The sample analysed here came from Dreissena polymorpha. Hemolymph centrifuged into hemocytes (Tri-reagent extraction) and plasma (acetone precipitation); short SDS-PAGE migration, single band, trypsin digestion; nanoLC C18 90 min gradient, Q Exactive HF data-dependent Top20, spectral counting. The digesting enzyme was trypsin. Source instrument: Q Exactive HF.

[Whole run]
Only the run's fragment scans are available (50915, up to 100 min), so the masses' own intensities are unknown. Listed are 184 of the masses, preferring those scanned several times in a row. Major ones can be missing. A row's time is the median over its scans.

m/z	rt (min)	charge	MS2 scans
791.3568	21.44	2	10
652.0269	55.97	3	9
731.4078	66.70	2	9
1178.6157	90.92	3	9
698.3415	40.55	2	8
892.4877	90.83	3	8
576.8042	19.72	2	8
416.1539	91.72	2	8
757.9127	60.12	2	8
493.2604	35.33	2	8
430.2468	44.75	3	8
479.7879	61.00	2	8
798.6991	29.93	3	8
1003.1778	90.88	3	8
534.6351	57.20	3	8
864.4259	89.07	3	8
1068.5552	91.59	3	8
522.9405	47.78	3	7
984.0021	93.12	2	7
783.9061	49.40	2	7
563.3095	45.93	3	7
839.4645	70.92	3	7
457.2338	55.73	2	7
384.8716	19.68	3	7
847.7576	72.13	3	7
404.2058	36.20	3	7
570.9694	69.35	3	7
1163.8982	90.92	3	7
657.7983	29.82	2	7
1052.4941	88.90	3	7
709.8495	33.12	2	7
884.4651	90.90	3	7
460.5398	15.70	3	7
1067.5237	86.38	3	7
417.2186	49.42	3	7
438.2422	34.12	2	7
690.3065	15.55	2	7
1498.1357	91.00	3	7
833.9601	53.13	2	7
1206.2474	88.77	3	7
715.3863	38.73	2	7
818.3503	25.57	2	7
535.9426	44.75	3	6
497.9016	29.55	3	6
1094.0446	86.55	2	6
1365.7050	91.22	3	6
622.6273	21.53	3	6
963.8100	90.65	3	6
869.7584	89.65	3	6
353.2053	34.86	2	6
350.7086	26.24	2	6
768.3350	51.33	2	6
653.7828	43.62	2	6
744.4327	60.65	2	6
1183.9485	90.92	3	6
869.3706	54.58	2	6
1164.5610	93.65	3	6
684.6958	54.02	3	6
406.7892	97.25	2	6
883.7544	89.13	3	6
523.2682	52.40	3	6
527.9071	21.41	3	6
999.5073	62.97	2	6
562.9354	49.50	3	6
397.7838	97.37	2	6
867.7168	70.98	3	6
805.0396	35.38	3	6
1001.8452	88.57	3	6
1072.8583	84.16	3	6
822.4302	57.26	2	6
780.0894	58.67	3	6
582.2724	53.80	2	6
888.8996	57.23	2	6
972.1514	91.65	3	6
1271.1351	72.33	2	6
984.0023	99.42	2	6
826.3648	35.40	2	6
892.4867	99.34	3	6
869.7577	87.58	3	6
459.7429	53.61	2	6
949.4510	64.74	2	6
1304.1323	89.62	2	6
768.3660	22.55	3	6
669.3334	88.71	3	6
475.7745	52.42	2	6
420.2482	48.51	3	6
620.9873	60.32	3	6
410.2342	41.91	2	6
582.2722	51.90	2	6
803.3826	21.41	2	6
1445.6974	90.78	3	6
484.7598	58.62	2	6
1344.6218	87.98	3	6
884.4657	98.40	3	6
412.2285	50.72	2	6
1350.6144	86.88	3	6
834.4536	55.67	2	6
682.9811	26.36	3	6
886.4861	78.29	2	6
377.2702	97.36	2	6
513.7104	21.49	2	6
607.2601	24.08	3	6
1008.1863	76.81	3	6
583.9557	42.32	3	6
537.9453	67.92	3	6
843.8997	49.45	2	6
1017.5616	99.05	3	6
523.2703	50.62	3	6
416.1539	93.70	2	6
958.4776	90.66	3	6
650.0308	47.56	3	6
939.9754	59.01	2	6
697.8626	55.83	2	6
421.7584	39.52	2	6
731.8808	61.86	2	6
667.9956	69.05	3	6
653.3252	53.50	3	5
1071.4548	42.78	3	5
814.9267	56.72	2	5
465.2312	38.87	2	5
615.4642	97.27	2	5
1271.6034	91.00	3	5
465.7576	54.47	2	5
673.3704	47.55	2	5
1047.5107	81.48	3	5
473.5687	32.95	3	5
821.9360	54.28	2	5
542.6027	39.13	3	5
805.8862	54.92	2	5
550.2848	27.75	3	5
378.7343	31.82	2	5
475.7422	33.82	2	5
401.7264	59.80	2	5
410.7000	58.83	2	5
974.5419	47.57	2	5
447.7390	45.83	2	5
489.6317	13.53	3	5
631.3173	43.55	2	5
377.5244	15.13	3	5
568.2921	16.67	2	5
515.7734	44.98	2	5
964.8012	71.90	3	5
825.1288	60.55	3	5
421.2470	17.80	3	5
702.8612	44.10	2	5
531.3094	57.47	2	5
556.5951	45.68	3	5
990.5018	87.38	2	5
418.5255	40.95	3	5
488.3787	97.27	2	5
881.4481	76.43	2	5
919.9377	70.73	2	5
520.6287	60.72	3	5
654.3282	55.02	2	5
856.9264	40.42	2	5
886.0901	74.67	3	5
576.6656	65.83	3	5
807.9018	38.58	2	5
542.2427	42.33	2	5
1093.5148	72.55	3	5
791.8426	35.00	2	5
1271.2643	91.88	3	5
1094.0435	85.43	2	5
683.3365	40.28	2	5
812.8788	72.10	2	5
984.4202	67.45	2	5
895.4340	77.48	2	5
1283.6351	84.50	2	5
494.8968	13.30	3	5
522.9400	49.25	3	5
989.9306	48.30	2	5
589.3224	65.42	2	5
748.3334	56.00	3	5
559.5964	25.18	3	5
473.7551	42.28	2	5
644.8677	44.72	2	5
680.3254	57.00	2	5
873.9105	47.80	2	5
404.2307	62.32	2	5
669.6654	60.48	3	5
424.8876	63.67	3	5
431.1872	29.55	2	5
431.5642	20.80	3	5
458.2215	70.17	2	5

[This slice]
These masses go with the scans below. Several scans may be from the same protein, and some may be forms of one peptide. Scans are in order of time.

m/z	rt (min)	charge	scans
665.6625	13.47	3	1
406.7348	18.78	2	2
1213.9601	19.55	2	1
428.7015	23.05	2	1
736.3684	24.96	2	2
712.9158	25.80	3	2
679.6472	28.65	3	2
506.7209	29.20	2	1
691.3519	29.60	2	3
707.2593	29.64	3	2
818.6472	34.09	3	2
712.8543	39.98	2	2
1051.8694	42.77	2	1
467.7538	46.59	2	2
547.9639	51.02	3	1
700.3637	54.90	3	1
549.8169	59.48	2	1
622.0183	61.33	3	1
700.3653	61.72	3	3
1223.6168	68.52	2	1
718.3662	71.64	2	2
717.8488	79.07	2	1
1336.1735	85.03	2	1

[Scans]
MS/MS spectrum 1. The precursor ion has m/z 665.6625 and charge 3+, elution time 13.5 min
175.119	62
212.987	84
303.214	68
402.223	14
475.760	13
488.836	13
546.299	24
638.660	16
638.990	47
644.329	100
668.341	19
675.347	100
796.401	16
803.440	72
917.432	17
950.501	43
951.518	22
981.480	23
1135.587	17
Call: no peptide assigned

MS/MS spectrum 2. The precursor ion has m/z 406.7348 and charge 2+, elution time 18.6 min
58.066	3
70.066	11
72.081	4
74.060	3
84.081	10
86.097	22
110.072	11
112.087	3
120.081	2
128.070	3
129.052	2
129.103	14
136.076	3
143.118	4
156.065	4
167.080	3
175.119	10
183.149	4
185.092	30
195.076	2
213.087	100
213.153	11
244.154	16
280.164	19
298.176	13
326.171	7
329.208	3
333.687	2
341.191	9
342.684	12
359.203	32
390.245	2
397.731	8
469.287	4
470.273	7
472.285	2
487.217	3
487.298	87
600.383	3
Call: unassigned

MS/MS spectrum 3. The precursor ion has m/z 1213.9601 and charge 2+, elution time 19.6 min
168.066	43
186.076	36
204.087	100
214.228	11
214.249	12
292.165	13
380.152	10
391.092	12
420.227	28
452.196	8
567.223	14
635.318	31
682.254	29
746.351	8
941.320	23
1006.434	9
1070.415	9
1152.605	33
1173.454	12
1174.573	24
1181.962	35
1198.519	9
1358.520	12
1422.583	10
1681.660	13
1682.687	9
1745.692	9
Call: YKC[+57.0215]DDGSDQC[+57.0215]QC[+57.0215]M[+15.9949]QSQC[+57.0215]IK, probability 99%
Source protein: Alpha-macroglobulin receptor-binding domain-containing protein (DPMN_187016, A0A9D4DN83)
Interpreted peaks:
420.227,y3
635.318,y5
1198.519,y9
1358.520,y10
1745.692,y14
292.165,b2
452.196,b3
567.223,b4
682.254,b5
941.320,b8
746.351,y6-17
1422.583,y11-64
1181.962,prec-64^2
391.092,internal-C[+57.0215]DD

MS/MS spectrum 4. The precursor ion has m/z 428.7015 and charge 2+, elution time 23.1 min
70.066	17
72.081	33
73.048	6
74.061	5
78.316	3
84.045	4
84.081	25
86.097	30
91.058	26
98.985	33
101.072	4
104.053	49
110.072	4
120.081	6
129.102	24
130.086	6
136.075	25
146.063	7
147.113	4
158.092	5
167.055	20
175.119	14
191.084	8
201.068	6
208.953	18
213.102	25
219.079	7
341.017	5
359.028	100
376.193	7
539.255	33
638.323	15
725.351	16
Call: MSVYSNR, probability 99%
Source protein: EGF-like domain-containing protein (DPMN_133412, A0A9D4JAY7)
Interpreted peaks:
175.119,y1
376.193,y3
539.255,y4
638.323,y5
725.351,y6
219.079,b2
158.092,y1-17
201.068,b2-18
191.084,a2
72.081,immonium V
104.053,immonium M
136.075,immonium Y

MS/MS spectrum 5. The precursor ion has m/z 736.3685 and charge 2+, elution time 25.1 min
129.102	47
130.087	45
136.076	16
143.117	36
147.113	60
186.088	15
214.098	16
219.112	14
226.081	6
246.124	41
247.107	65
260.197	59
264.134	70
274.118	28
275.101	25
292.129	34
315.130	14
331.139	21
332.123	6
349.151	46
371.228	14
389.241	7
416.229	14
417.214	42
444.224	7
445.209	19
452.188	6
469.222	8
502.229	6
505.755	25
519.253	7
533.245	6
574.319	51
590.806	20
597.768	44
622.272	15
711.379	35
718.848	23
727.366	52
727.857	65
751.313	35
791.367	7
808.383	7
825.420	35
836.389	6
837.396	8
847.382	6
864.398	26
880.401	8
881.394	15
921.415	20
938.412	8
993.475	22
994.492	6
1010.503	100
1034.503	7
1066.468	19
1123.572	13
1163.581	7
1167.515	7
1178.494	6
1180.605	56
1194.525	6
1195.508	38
Call: QYGIGQNHGQEIK, probability 99%
Source protein: Alpha-macroglobulin receptor-binding domain-containing protein (DPMN_187016, A0A9D4DN83)
Interpreted peaks:
147.113,y1
260.197,y2
389.241,y3
574.319,y5
711.379,y6
825.420,y7
1010.503,y9
505.755,y9^2
1180.605,y11
590.806,y11^2
292.129,b2
349.151,b3
519.253,b5
129.102,y1-18
130.087,y1-17
371.228,y3-18
993.475,y9-17
1163.581,y11-17
274.118,b2-18
275.101,b2-17
331.139,b3-18
332.123,b3-17
444.224,b4-18
445.209,b4-17
502.229,b5-17
880.401,b8-18
881.394,b8-17
938.412,b9-17
469.222,b9-18^2
1066.468,b10-17
533.245,b10-18^2
1194.525,b11-18
1195.508,b11-17
597.768,b11-18^2
264.134,a2
727.366,prec-18^2
727.857,prec-17^2
186.088,internal-GQ
315.130,internal-GQE
452.188,internal-HGQE
136.076,immonium Y

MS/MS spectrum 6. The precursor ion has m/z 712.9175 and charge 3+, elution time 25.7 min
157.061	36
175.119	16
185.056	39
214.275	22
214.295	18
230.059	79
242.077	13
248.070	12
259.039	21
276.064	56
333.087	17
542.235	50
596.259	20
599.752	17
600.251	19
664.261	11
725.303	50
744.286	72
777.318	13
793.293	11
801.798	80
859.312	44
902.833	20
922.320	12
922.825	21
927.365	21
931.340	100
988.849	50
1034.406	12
Call: no reliable match

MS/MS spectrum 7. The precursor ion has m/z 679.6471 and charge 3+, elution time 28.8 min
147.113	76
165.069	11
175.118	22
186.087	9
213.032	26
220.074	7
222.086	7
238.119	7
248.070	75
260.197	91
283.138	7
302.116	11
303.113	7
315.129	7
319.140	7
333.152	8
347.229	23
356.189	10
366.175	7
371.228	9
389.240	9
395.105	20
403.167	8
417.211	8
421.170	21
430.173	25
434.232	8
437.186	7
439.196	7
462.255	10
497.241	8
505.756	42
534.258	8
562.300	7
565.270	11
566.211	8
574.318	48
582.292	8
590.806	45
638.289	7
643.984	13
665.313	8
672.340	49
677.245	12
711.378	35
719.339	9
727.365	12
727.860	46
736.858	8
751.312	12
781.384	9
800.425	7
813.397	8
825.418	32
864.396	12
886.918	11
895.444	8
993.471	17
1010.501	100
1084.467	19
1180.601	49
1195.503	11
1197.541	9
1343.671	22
Against scan 5, the neutral mass is about 565.20 Da heavier. The peaks in common include scan 5's y3, y5, y6, y7, y9, y9^2, y11 and y11^2. Shifted by that mass: scan 5's b5 to 1084.467 (b9 here).
Call: SC[+57.0215]M[+15.9949]K[+43.0058]QYGIGQNHGQEIK, probability 90%
Source protein: Alpha-macroglobulin receptor-binding domain-containing protein (DPMN_187016, A0A9D4DN83)
Interpreted peaks:
147.113,y1
260.197,y2
389.240,y3
574.318,y5
711.378,y6
356.189,y6^2
825.418,y7
1010.501,y9
505.756,y9^2
562.300,y10^2
1180.601,y11
590.806,y11^2
1343.671,y12
672.340,y12^2
895.444,y15^2
248.070,b2
395.105,b3
566.211,b4
1084.467,b9
371.228,y3-18
993.471,y9-17
497.241,y9-17^2
582.292,y11-17^2
727.365,y13-18^2
727.860,y13-17^2
813.397,y14-17^2
886.918,y15-17^2
677.245,b5-17
1195.503,b10-17
220.074,a2
186.087,internal-GQ
315.129,internal-GQE
437.186,internal-GQNH

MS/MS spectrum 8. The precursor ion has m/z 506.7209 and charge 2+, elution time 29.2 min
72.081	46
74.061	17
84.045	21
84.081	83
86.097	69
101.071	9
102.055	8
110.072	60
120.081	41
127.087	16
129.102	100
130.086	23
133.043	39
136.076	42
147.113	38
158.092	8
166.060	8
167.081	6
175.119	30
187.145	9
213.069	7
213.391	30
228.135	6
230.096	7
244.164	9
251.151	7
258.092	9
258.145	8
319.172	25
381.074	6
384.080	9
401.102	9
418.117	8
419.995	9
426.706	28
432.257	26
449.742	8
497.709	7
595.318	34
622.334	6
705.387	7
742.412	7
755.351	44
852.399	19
Call: C[+57.0215]PC[+57.0215]YLGSR, probability 99%
Source protein: Fructose-1,6-bisphosphatase isozyme 2 (DPMN_109708, A0A9D4QM95)
Interpreted peaks:
175.119,y1
319.172,y3
432.257,y4
595.318,y5
755.351,y6
852.399,y7
426.706,y7^2
258.092,b2
418.117,b3
158.092,y1-17
133.043,a1
230.096,a2
258.145,internal-LGS
86.097,immonium L/I
136.076,immonium Y

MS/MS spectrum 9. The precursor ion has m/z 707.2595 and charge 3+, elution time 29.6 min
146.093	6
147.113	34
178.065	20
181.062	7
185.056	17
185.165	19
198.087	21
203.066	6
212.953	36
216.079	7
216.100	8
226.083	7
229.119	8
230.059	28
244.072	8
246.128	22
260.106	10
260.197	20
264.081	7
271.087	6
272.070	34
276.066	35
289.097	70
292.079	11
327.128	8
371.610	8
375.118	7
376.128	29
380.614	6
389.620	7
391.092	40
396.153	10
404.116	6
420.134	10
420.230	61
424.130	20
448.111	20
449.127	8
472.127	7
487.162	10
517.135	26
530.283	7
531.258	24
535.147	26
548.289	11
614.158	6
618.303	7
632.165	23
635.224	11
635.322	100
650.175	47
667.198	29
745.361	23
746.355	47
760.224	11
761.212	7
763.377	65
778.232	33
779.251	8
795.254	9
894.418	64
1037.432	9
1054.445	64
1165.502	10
Call: C[+57.0215]DDGSDQC[+57.0215]QC[+57.0215]MQSQC[+57.0215]IK, probability 99%
Source protein: Alpha-macroglobulin receptor-binding domain-containing protein (DPMN_187016, A0A9D4DN83)
Interpreted peaks:
147.113,y1
260.197,y2
420.230,y3
548.289,y4
635.322,y5
763.377,y6
894.418,y7
1054.445,y8
276.066,b2
391.092,b3
448.111,b4
535.147,b5
650.175,b6
778.232,b7
531.258,y4-17
745.361,y6-18
746.355,y6-17
1037.432,y8-17
517.135,b5-18
632.165,b6-18
760.224,b7-18
761.212,b7-17
185.056,internal-SD-18
198.087,internal-QS-18
203.066,internal-SD
216.100,internal-QS
260.106,internal-MQ
289.097,internal-QC[+57.0215]
292.079,internal-C[+57.0215]M
375.118,internal-DDGS
376.128,internal-SQC[+57.0215]
449.127,internal-C[+57.0215]QC[+57.0215]

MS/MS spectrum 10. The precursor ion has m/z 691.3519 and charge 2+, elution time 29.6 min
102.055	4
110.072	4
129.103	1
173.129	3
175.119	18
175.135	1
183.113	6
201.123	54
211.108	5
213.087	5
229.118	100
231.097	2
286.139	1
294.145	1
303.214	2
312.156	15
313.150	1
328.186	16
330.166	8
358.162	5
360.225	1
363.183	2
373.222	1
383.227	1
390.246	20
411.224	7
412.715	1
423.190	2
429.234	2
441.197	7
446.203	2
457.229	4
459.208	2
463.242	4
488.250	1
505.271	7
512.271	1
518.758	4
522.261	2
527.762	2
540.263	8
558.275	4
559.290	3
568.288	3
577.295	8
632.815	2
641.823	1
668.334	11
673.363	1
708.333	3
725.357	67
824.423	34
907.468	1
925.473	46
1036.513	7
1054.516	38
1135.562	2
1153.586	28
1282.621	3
Call: VEVETVGYDSKR, probability 99%
Source protein: Alpha-macroglobulin receptor-binding domain-containing protein (DPMN_187016, A0A9D4DN83)
Interpreted peaks:
175.119,y1
303.214,y2
390.246,y3
505.271,y4
668.334,y5
725.357,y6
363.183,y6^2
824.423,y7
412.715,y7^2
925.473,y8
463.242,y8^2
1054.516,y9
527.762,y9^2
1153.586,y10
577.295,y10^2
1282.621,y11
641.823,y11^2
229.118,b2
328.186,b3
457.229,b4
558.275,b5
373.222,y3-17
488.250,y4-17
708.333,y6-17
907.468,y8-18
1036.513,y9-18
518.758,y9-18^2
568.288,y10-18^2
632.815,y11-18^2
211.108,b2-18
540.263,b5-18
201.123,a2
429.234,a4
213.087,internal-ET-18
231.097,internal-ET
312.156,internal-VET-18
330.166,internal-VET
358.162,internal-EVE
459.208,internal-EVET
102.055,immonium E

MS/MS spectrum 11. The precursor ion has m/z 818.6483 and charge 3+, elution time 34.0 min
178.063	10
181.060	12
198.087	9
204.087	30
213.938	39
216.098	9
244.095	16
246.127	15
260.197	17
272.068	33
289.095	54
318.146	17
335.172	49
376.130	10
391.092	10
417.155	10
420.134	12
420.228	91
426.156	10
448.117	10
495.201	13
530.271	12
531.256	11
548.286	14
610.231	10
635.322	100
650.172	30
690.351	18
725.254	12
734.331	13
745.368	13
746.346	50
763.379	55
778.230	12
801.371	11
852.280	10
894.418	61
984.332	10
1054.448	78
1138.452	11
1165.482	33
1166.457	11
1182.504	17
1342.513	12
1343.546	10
Against scan 9, the neutral mass is about 334.17 Da heavier. Shared peaks include scan 9's y2, y3, y4, y5, y6, y7 and y8. Shifted by that mass: that scan's b2 to 610.231 (b4 here), b3 to 725.254 (b5 here), b6 to 984.332 (b8 here).
Call: YK[+43.0058]C[+57.0215]DDGSDQC[+57.0215]QC[+57.0215]MQSQC[+57.0215]IK, probability 90%
Source protein: Alpha-macroglobulin receptor-binding domain-containing protein (DPMN_187016, A0A9D4DN83)
Interpreted peaks:
260.197,y2
420.228,y3
548.286,y4
635.322,y5
763.379,y6
894.418,y7
1054.448,y8
1182.504,y9
335.172,b2
495.201,b3
610.231,b4
725.254,b5
984.332,b8
531.256,y4-17
745.368,y6-18
746.346,y6-17
1165.482,y9-17
318.146,b2-17
852.280,b7-17
426.156,b7-18^2
198.087,internal-QS-18
216.098,internal-QS
244.095,internal-DQ
289.095,internal-QC[+57.0215]
376.130,internal-SQC[+57.0215]
391.092,internal-C[+57.0215]DD
417.155,internal-QC[+57.0215]Q
420.134,internal-QC[+57.0215]M
448.117,internal-C[+57.0215]DDG

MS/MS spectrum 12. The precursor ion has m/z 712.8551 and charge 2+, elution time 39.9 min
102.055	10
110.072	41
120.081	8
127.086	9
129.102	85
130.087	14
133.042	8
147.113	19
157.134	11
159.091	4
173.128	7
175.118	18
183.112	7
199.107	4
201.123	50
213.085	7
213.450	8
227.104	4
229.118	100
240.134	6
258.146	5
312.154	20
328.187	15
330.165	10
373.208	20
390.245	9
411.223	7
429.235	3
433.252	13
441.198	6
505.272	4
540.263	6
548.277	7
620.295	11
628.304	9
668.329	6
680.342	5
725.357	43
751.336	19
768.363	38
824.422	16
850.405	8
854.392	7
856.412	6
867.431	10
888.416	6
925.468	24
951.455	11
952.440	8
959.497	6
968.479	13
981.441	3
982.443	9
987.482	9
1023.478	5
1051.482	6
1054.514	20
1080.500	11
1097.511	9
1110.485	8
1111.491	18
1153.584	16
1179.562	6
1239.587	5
Relative to scan 10, the neutral mass is about 43.01 Da heavier. Shared peaks include that scan's b2, b3 and y1. Shifted by that mass: scan 10's y3 to 433.252, y4 to 548.277, y6 to 768.363, y7 to 867.431, y8 to 968.479.
Call: VEVETVGYDSK[+43.0058]R, probability 85%; something unlisted, probability 15%
Source protein: Alpha-macroglobulin receptor-binding domain-containing protein (DPMN_187016, A0A9D4DN83)
Interpreted peaks:
175.118,y1
433.252,y3
548.277,y4
768.363,y6
867.431,y7
968.479,y8
1097.511,y9
229.118,b2
328.187,b3
751.336,y6-17
850.405,y7-17
951.455,y8-17
1080.500,y9-17
1179.562,y10-17
540.263,b5-18
201.123,a2
240.134,internal-TVG-18
258.146,internal-TVG
312.154,internal-VET-18
330.165,internal-VET
429.235,internal-VETV
102.055,immonium E

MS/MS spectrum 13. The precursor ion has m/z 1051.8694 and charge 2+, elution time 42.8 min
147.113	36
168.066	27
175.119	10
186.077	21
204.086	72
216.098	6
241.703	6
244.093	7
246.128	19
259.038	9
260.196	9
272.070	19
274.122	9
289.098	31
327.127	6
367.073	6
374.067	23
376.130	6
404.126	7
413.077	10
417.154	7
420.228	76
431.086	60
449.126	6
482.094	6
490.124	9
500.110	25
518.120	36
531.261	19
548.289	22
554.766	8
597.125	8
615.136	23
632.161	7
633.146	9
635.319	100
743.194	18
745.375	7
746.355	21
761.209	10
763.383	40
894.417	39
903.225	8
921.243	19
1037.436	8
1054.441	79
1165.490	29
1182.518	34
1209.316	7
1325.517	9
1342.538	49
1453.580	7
Compared with scan 9, the neutral mass is about 17.03 Da lighter. Shared peaks include scan 9's y1, y2, y3, y4, y5, y6, y7 and y8. Moved by the same mass: that scan's b2 to 259.038, b3 to 374.067, b4 to 431.086, b5 to 518.120, b6 to 633.146.
Call: C[+39.9949]DDGSDQC[+57.0215]QC[+57.0215]MQSQC[+57.0215]IK, probability 75%; something unlisted, probability 25%
Source protein: Alpha-macroglobulin receptor-binding domain-containing protein (DPMN_187016, A0A9D4DN83), if the peptide is right
Interpreted peaks:
147.113,y1
260.196,y2
420.228,y3
548.289,y4
635.319,y5
763.383,y6
894.417,y7
1054.441,y8
1182.518,y9
1342.538,y10
259.038,b2
374.067,b3
431.086,b4
518.120,b5
633.146,b6
761.209,b7
921.243,b8
1209.316,b10
531.261,y4-17
745.375,y6-18
746.355,y6-17
1037.436,y8-17
1165.490,y9-17
1325.517,y10-17
1453.580,y11-17
413.077,b4-18
500.110,b5-18
615.136,b6-18
743.194,b7-18
903.225,b8-18
490.124,a5
216.098,internal-QS
244.093,internal-DQ
246.128,internal-C[+57.0215]I-28
274.122,internal-C[+57.0215]I
289.098,internal-QC[+57.0215]
376.130,internal-SQC[+57.0215]
404.126,internal-DQC[+57.0215]
417.154,internal-QC[+57.0215]Q
449.126,internal-C[+57.0215]QC[+57.0215]

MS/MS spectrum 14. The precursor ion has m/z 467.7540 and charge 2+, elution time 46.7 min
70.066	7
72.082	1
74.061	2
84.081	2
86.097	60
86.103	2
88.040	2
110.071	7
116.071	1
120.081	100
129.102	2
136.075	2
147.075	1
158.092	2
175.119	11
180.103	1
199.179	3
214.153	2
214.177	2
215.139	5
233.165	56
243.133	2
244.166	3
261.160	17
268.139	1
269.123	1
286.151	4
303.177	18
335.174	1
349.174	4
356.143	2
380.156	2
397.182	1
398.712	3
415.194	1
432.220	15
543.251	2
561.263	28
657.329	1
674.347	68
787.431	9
Call: FLLEEQR, probability 98%
Source protein: Fructose-1,6-bisphosphatase isozyme 2 (DPMN_109708, A0A9D4QM95)
Interpreted peaks:
175.119,y1
303.177,y2
432.220,y3
561.263,y4
674.347,y5
787.431,y6
261.160,b2
158.092,y1-17
286.151,y2-17
415.194,y3-17
543.251,y4-18
233.165,a2
215.139,internal-LE-28
243.133,internal-LE
86.097,immonium L/I
120.081,immonium F

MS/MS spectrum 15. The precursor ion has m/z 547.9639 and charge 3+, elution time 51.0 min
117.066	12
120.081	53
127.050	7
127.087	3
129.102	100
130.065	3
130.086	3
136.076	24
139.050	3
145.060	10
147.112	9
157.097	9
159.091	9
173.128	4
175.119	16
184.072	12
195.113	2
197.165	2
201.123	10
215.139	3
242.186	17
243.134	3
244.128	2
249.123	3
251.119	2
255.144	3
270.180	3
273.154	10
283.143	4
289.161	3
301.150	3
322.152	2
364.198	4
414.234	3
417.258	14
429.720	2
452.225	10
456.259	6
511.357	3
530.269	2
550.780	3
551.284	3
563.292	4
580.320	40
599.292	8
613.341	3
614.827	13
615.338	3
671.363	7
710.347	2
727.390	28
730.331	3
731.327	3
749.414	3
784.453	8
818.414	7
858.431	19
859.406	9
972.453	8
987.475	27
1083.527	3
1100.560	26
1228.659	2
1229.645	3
Call: GSGVLKIEMFYNRK, probability 99%
Source protein: Alpha-macroglobulin receptor-binding domain-containing protein (DPMN_187016, A0A9D4DN83)
Interpreted peaks:
147.112,y1
417.258,y3
580.320,y4
727.390,y5
364.198,y5^2
858.431,y6
429.720,y6^2
987.475,y7
1100.560,y8
550.780,y8^2
1228.659,y9
614.827,y9^2
671.363,y10^2
749.414,y12^2
145.060,b2
301.150,b4
414.234,b5
784.453,b8
129.102,y1-18
130.086,y1-17
563.292,y4-17
1083.527,y8-17
127.050,b2-18
184.072,b3-18
283.143,b4-18
117.066,a2
273.154,a4
157.097,internal-GV
215.139,internal-IE-28
242.186,internal-LK
243.134,internal-IE
244.128,internal-SGV
270.180,internal-GVL
120.081,immonium F
136.076,immonium Y
551.284,y8^2 M+1

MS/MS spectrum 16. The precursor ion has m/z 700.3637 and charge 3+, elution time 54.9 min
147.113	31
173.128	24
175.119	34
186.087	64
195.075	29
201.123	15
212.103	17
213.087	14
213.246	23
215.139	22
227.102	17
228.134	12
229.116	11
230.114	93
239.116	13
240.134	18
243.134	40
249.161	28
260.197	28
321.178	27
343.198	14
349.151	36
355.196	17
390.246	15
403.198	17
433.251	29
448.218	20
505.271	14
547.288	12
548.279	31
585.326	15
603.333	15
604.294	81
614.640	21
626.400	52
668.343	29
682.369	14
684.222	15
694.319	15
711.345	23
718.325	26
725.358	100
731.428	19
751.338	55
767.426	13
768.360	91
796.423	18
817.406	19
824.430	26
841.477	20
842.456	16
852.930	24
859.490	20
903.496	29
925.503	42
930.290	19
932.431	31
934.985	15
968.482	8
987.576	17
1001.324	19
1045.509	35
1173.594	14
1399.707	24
Compared with scan 12, the neutral mass is about 674.37 Da heavier. Shared peaks include that scan's y1, y3, y4, y6 and y8. Shifted by that mass: that scan's b2 to 903.496 (b8 here).
Call: ANYVVKVEVETVGYDSK[+43.0058]R, probability 85%; something unlisted, probability 15%
Source protein: Alpha-macroglobulin receptor-binding domain-containing protein (DPMN_187016, A0A9D4DN83)
Interpreted peaks:
175.119,y1
433.251,y3
548.279,y4
711.345,y5
768.360,y6
968.482,y8
186.087,b2
349.151,b3
448.218,b4
547.288,b5
903.496,b8
694.319,y5-17
751.338,y6-17

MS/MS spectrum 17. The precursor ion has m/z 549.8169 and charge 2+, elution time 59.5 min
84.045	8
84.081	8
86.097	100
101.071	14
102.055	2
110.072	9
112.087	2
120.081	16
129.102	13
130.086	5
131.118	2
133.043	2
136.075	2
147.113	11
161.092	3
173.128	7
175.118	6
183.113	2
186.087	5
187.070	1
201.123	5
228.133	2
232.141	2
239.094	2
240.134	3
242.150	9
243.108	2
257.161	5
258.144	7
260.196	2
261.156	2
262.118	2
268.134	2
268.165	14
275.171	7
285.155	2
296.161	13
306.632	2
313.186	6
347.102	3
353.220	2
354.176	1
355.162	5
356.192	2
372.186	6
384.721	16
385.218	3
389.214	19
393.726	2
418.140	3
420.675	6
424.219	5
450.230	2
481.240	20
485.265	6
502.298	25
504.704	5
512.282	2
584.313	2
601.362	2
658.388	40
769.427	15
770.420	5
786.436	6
Call: QAIQGVLNQK, probability 99%
Source protein: Alpha-macroglobulin receptor-binding domain-containing protein (DPMN_187016, A0A9D4DN83)
Interpreted peaks:
147.113,y1
275.171,y2
389.214,y3
502.298,y4
601.362,y5
658.388,y6
393.726,y7^2
313.186,b3
129.102,y1-18
130.086,y1-17
257.161,y2-18
258.144,y2-17
372.186,y3-17
769.427,y7-17
385.218,y7-17^2
296.161,b3-17
424.219,b4-17
481.240,b5-17
101.071,a1
186.087,internal-QG
228.133,internal-LN
242.150,internal-IQ
243.108,internal-NQ
285.155,internal-QGV
356.192,internal-LNQ
84.045,immonium Q-17
84.081,immonium K-17
86.097,immonium L/I

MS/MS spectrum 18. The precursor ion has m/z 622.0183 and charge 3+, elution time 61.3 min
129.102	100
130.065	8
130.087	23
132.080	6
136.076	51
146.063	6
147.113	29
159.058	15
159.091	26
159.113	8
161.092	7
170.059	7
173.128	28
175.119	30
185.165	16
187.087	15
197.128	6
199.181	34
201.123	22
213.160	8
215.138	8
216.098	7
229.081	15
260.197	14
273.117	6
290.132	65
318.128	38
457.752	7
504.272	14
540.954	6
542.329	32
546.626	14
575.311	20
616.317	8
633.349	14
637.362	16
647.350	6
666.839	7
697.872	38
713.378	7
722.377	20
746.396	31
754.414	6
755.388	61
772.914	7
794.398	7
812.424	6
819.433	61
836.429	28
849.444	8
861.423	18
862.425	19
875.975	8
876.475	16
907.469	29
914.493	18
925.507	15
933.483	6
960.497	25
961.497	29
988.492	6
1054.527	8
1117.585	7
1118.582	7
Call: LLKDEFLRPDLVYSR, probability 98%
Source protein: Peroxidase (DPMN_105256, A0A9D4K317)
Interpreted peaks:
175.119,y1
637.362,y5
849.444,y7
633.349,y10^2
697.872,y11^2
755.388,y12^2
819.433,y13^2
546.626,y13^3
875.975,y14^2
746.396,b6
199.181,a2
136.076,immonium Y
876.475,y14^2 M+1

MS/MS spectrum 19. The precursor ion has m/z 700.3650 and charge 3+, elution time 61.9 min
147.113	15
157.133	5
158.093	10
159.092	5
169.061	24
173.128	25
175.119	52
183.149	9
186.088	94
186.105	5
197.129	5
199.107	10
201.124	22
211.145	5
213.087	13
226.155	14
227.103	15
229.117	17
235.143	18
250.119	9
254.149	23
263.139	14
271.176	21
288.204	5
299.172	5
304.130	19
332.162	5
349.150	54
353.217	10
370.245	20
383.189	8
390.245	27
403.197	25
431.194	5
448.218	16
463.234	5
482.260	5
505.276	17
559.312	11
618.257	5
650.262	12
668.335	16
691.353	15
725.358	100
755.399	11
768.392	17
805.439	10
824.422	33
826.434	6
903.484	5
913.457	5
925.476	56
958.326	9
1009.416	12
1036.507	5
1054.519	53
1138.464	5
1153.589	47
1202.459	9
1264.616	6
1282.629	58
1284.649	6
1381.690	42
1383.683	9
The same precursor as scan 16, but 7 min later. A modification may sit on another residue here, which would move the fragments between the two sites. Recurring here: that scan's b2, b3, b4 and y1.
Call: ANYVVK[+43.0058]VEVETVGYDSKR, probability 90%
Source protein: Alpha-macroglobulin receptor-binding domain-containing protein (DPMN_187016, A0A9D4DN83)
Interpreted peaks:
175.119,y1
390.245,y3
505.276,y4
668.335,y5
725.358,y6
824.422,y7
925.476,y8
463.234,y8^2
1054.519,y9
1153.589,y10
1282.629,y11
1381.690,y12
691.353,y12^2
826.434,y14^2
186.088,b2
349.150,b3
448.218,b4
1036.507,y9-18
1264.616,y11-18
768.392,y13-17^2
169.061,b2-17
431.194,b4-17
158.093,a2
173.128,internal-TV-28
201.124,internal-TV
229.117,internal-VE
235.143,internal-YV-28
263.139,internal-YV
271.176,internal-VK[+43.0058]
370.245,internal-VVK[+43.0058]

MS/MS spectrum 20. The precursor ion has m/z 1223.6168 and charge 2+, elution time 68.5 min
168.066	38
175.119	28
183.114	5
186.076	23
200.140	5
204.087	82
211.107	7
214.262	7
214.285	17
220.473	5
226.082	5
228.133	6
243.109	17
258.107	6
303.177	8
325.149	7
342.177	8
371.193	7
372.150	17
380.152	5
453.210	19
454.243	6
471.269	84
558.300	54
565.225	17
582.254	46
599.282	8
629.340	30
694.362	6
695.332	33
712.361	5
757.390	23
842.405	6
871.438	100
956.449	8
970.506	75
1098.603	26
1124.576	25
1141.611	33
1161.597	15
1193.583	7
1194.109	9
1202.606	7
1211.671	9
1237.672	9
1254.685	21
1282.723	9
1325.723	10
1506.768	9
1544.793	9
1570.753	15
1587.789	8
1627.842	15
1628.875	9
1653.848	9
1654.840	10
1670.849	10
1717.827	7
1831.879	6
Call: QVNQELFDM[+15.9949]ALK[+43.0058]VNQASPAQR, probability 90%
Source protein: Alpha-macroglobulin receptor-binding domain-containing protein (DPMN_187016, A0A9D4DN83)
Interpreted peaks:
175.119,y1
303.177,y2
471.269,y4
558.300,y5
629.340,y6
757.390,y7
871.438,y8
970.506,y9
1141.611,y10
1254.685,y11
1325.723,y12
1587.789,y14
228.133,b2
342.177,b3
599.282,b5
712.361,b6
454.243,y4-17
1124.576,y10-17
1237.672,y11-17
1570.753,y14-17
1670.849,y15-64
1717.827,y15-17
211.107,b2-17
325.149,b3-17
453.210,b4-17
582.254,b5-17
694.362,b6-18
695.332,b6-17
842.405,b7-17
956.449,b8-18
200.140,a2
243.109,internal-NQ
258.107,internal-QE
371.193,internal-QEL
372.150,internal-NQE

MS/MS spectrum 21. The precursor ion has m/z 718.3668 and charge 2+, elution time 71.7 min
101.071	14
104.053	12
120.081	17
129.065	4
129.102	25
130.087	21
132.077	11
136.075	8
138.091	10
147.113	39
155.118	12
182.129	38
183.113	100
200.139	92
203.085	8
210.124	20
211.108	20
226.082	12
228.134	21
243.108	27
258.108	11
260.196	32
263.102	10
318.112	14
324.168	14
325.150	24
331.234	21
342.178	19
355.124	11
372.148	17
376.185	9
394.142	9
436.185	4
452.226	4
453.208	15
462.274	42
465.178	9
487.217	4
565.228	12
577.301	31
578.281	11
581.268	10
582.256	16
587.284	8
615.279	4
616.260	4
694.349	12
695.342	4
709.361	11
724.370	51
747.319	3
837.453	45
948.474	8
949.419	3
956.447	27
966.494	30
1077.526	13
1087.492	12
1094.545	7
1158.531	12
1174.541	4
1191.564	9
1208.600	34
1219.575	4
Relative to scan 20, the neutral mass is about 1010.50 Da lighter. Shared peaks include that scan's b2 and b3. Shifted by that mass: scan 20's y14 to 577.301 (y5 here).
Call: QVNQELFDMALK, probability 99%
Source protein: Alpha-macroglobulin receptor-binding domain-containing protein (DPMN_187016, A0A9D4DN83)
Interpreted peaks:
147.113,y1
260.196,y2
331.234,y3
462.274,y4
577.301,y5
724.370,y6
837.453,y7
966.494,y8
1094.545,y9
1208.600,y10
228.134,b2
342.178,b3
129.102,y1-18
130.087,y1-17
1077.526,y9-17
1191.564,y10-17
210.124,b2-18
211.108,b2-17
324.168,b3-18
325.150,b3-17
452.226,b4-18
453.208,b4-17
581.268,b5-18
582.256,b5-17
694.349,b6-18
695.342,b6-17
956.447,b8-18
1087.492,b9-18
1158.531,b10-18
101.071,a1
200.139,a2
709.361,prec-18^2
203.085,internal-MA
243.108,internal-NQ
258.108,internal-QE
263.102,internal-FD
318.112,internal-DMA
372.148,internal-NQE
376.185,internal-LFD
394.142,internal-FDM
465.178,internal-FDMA
104.053,immonium M
120.081,immonium F

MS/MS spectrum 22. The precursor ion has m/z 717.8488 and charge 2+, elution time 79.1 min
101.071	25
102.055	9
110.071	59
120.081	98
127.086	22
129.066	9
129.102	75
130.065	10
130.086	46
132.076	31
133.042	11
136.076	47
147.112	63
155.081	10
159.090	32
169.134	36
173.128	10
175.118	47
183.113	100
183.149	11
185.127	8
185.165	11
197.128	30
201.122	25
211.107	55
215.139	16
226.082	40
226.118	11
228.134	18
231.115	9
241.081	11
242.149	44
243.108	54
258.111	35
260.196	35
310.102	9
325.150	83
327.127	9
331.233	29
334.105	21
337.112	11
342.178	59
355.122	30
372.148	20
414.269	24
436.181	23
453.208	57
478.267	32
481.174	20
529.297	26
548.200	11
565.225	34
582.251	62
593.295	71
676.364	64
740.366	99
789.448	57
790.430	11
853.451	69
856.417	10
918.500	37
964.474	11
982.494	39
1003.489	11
Relative to scan 21, the neutral mass is about 1.04 Da lighter. Recurring here: scan 21's y1, y2 and y3.
Call: [-17.0265]-QVNQELFDM[+15.9949]ALK, probability 99%
Source protein: Alpha-macroglobulin receptor-binding domain-containing protein (DPMN_187016, A0A9D4DN83)
Interpreted peaks:
147.112,y1
260.196,y2
331.233,y3
478.267,y4
593.295,y5
740.366,y6
853.451,y7
982.494,y8
211.107,b2
325.150,b3
453.208,b4
582.251,b5
129.102,y1-18
130.086,y1-17
414.269,y4-64
529.297,y5-64
676.364,y6-64
789.448,y7-64
964.474,y8-18
436.181,b4-17
565.225,b5-17
183.113,a2
185.127,internal-AL
243.108,internal-NQ
334.105,internal-DM[+15.9949]A
342.178,internal-VNQ
372.148,internal-NQE
481.174,internal-FDM[+15.9949]A
101.071,immonium Q
102.055,immonium E
120.081,immonium F

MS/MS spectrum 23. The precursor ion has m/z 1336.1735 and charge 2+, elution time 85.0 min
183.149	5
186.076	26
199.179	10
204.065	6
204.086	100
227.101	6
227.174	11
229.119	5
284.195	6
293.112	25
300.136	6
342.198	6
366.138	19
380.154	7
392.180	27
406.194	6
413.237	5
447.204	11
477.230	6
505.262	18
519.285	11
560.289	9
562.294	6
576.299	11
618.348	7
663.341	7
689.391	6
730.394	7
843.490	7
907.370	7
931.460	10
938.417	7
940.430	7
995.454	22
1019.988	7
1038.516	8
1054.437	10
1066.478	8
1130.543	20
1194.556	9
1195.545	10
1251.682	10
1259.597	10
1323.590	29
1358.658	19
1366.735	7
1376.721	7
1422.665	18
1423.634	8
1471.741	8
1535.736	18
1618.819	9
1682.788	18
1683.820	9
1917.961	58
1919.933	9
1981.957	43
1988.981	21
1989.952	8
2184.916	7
Call: LLYEVAPMAFLVEQAGGM[+15.9949]ATTGTQR as its M+1 isotope, probability 99%
Source protein: Fructose-1,6-bisphosphatase isozyme 2 (DPMN_109708, A0A9D4QM95)
Interpreted peaks:
562.294,y5
663.341,y6
938.417,y9
995.454,y10
1066.478,y11
1194.556,y12
1323.590,y13
1422.665,y14
1535.736,y15
1682.788,y16
1981.957,y19
227.174,b2
519.285,b4
618.348,b5
689.391,b6
931.460,y10-64
1259.597,y13-64
1358.658,y14-64
1471.741,y15-64
1618.819,y16-64
1988.981,y20-64
1919.933,b18-17
1989.952,b19-18
199.179,a2
300.136,internal-APM
392.180,internal-YEV
406.194,internal-LYE
447.204,internal-PMAF
505.262,internal-LYEV
560.289,internal-PMAFL

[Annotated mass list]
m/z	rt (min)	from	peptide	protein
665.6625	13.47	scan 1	unknown	-
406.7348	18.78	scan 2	unknown	-
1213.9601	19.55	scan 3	YKC[+57.0215]DDGSDQC[+57.0215]QC[+57.0215]M[+15.9949]QSQC[+57.0215]IK	Alpha-macroglobulin receptor-binding domain-containing protein (A0A9D4DN83)
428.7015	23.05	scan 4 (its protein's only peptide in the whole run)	MSVYSNR	EGF-like domain-containing protein (A0A9D4JAY7) (rests on one peptide)
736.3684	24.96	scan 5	QYGIGQNHGQEIK	Alpha-macroglobulin receptor-binding domain-containing protein (A0A9D4DN83)
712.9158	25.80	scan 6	unknown	-
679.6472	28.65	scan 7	SC[+57.0215]M[+15.9949]K[+43.0058]QYGIGQNHGQEIK	Alpha-macroglobulin receptor-binding domain-containing protein (A0A9D4DN83)
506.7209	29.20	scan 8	C[+57.0215]PC[+57.0215]YLGSR	Fructose-1,6-bisphosphatase isozyme 2 (A0A9D4QM95)
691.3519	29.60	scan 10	VEVETVGYDSKR	Alpha-macroglobulin receptor-binding domain-containing protein (A0A9D4DN83)
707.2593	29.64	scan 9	C[+57.0215]DDGSDQC[+57.0215]QC[+57.0215]MQSQC[+57.0215]IK	Alpha-macroglobulin receptor-binding domain-containing protein (A0A9D4DN83)
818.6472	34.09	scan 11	YK[+43.0058]C[+57.0215]DDGSDQC[+57.0215]QC[+57.0215]MQSQC[+57.0215]IK	Alpha-macroglobulin receptor-binding domain-containing protein (A0A9D4DN83)
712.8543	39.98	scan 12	VEVETVGYDSK[+43.0058]R	Alpha-macroglobulin receptor-binding domain-containing protein (A0A9D4DN83)
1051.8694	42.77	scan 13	C[+39.9949]DDGSDQC[+57.0215]QC[+57.0215]MQSQC[+57.0215]IK (uncertain)	Alpha-macroglobulin receptor-binding domain-containing protein (A0A9D4DN83), if the peptide is right
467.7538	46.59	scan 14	FLLEEQR	Fructose-1,6-bisphosphatase isozyme 2 (A0A9D4QM95)
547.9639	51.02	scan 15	GSGVLKIEMFYNRK	Alpha-macroglobulin receptor-binding domain-containing protein (A0A9D4DN83)
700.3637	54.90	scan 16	ANYVVKVEVETVGYDSK[+43.0058]R	Alpha-macroglobulin receptor-binding domain-containing protein (A0A9D4DN83)
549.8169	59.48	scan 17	QAIQGVLNQK	Alpha-macroglobulin receptor-binding domain-containing protein (A0A9D4DN83)
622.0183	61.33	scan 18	LLKDEFLRPDLVYSR	Peroxidase (A0A9D4K317)
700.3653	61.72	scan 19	ANYVVK[+43.0058]VEVETVGYDSKR	Alpha-macroglobulin receptor-binding domain-containing protein (A0A9D4DN83)
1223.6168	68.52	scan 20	QVNQELFDM[+15.9949]ALK[+43.0058]VNQASPAQR	Alpha-macroglobulin receptor-binding domain-containing protein (A0A9D4DN83)
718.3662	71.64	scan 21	QVNQELFDMALK	Alpha-macroglobulin receptor-binding domain-containing protein (A0A9D4DN83)
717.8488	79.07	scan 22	[-17.0265]-QVNQELFDM[+15.9949]ALK	Alpha-macroglobulin receptor-binding domain-containing protein (A0A9D4DN83)
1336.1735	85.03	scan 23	LLYEVAPMAFLVEQAGGM[+15.9949]ATTGTQR as its M+1 isotope	Fructose-1,6-bisphosphatase isozyme 2 (A0A9D4QM95)

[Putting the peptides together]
- Scans 3, 5, 7, 9, 10, 11, 12, 15, 16, 17, 19, 20, 21 and 22: 10 peptides of Alpha-macroglobulin receptor-binding domain-containing protein (DPMN_187016, A0A9D4DN83). These scans cover residues 21-34, 98-107, 209-265 and 286-303 of its 332 residues. Scan 13 may belong here too.
- Scans 8, 14 and 23: 3 peptides of Fructose-1,6-bisphosphatase isozyme 2 (DPMN_109708, A0A9D4QM95). These scans cover residues 20-26, 281-305 and 318-325 of its 340 residues.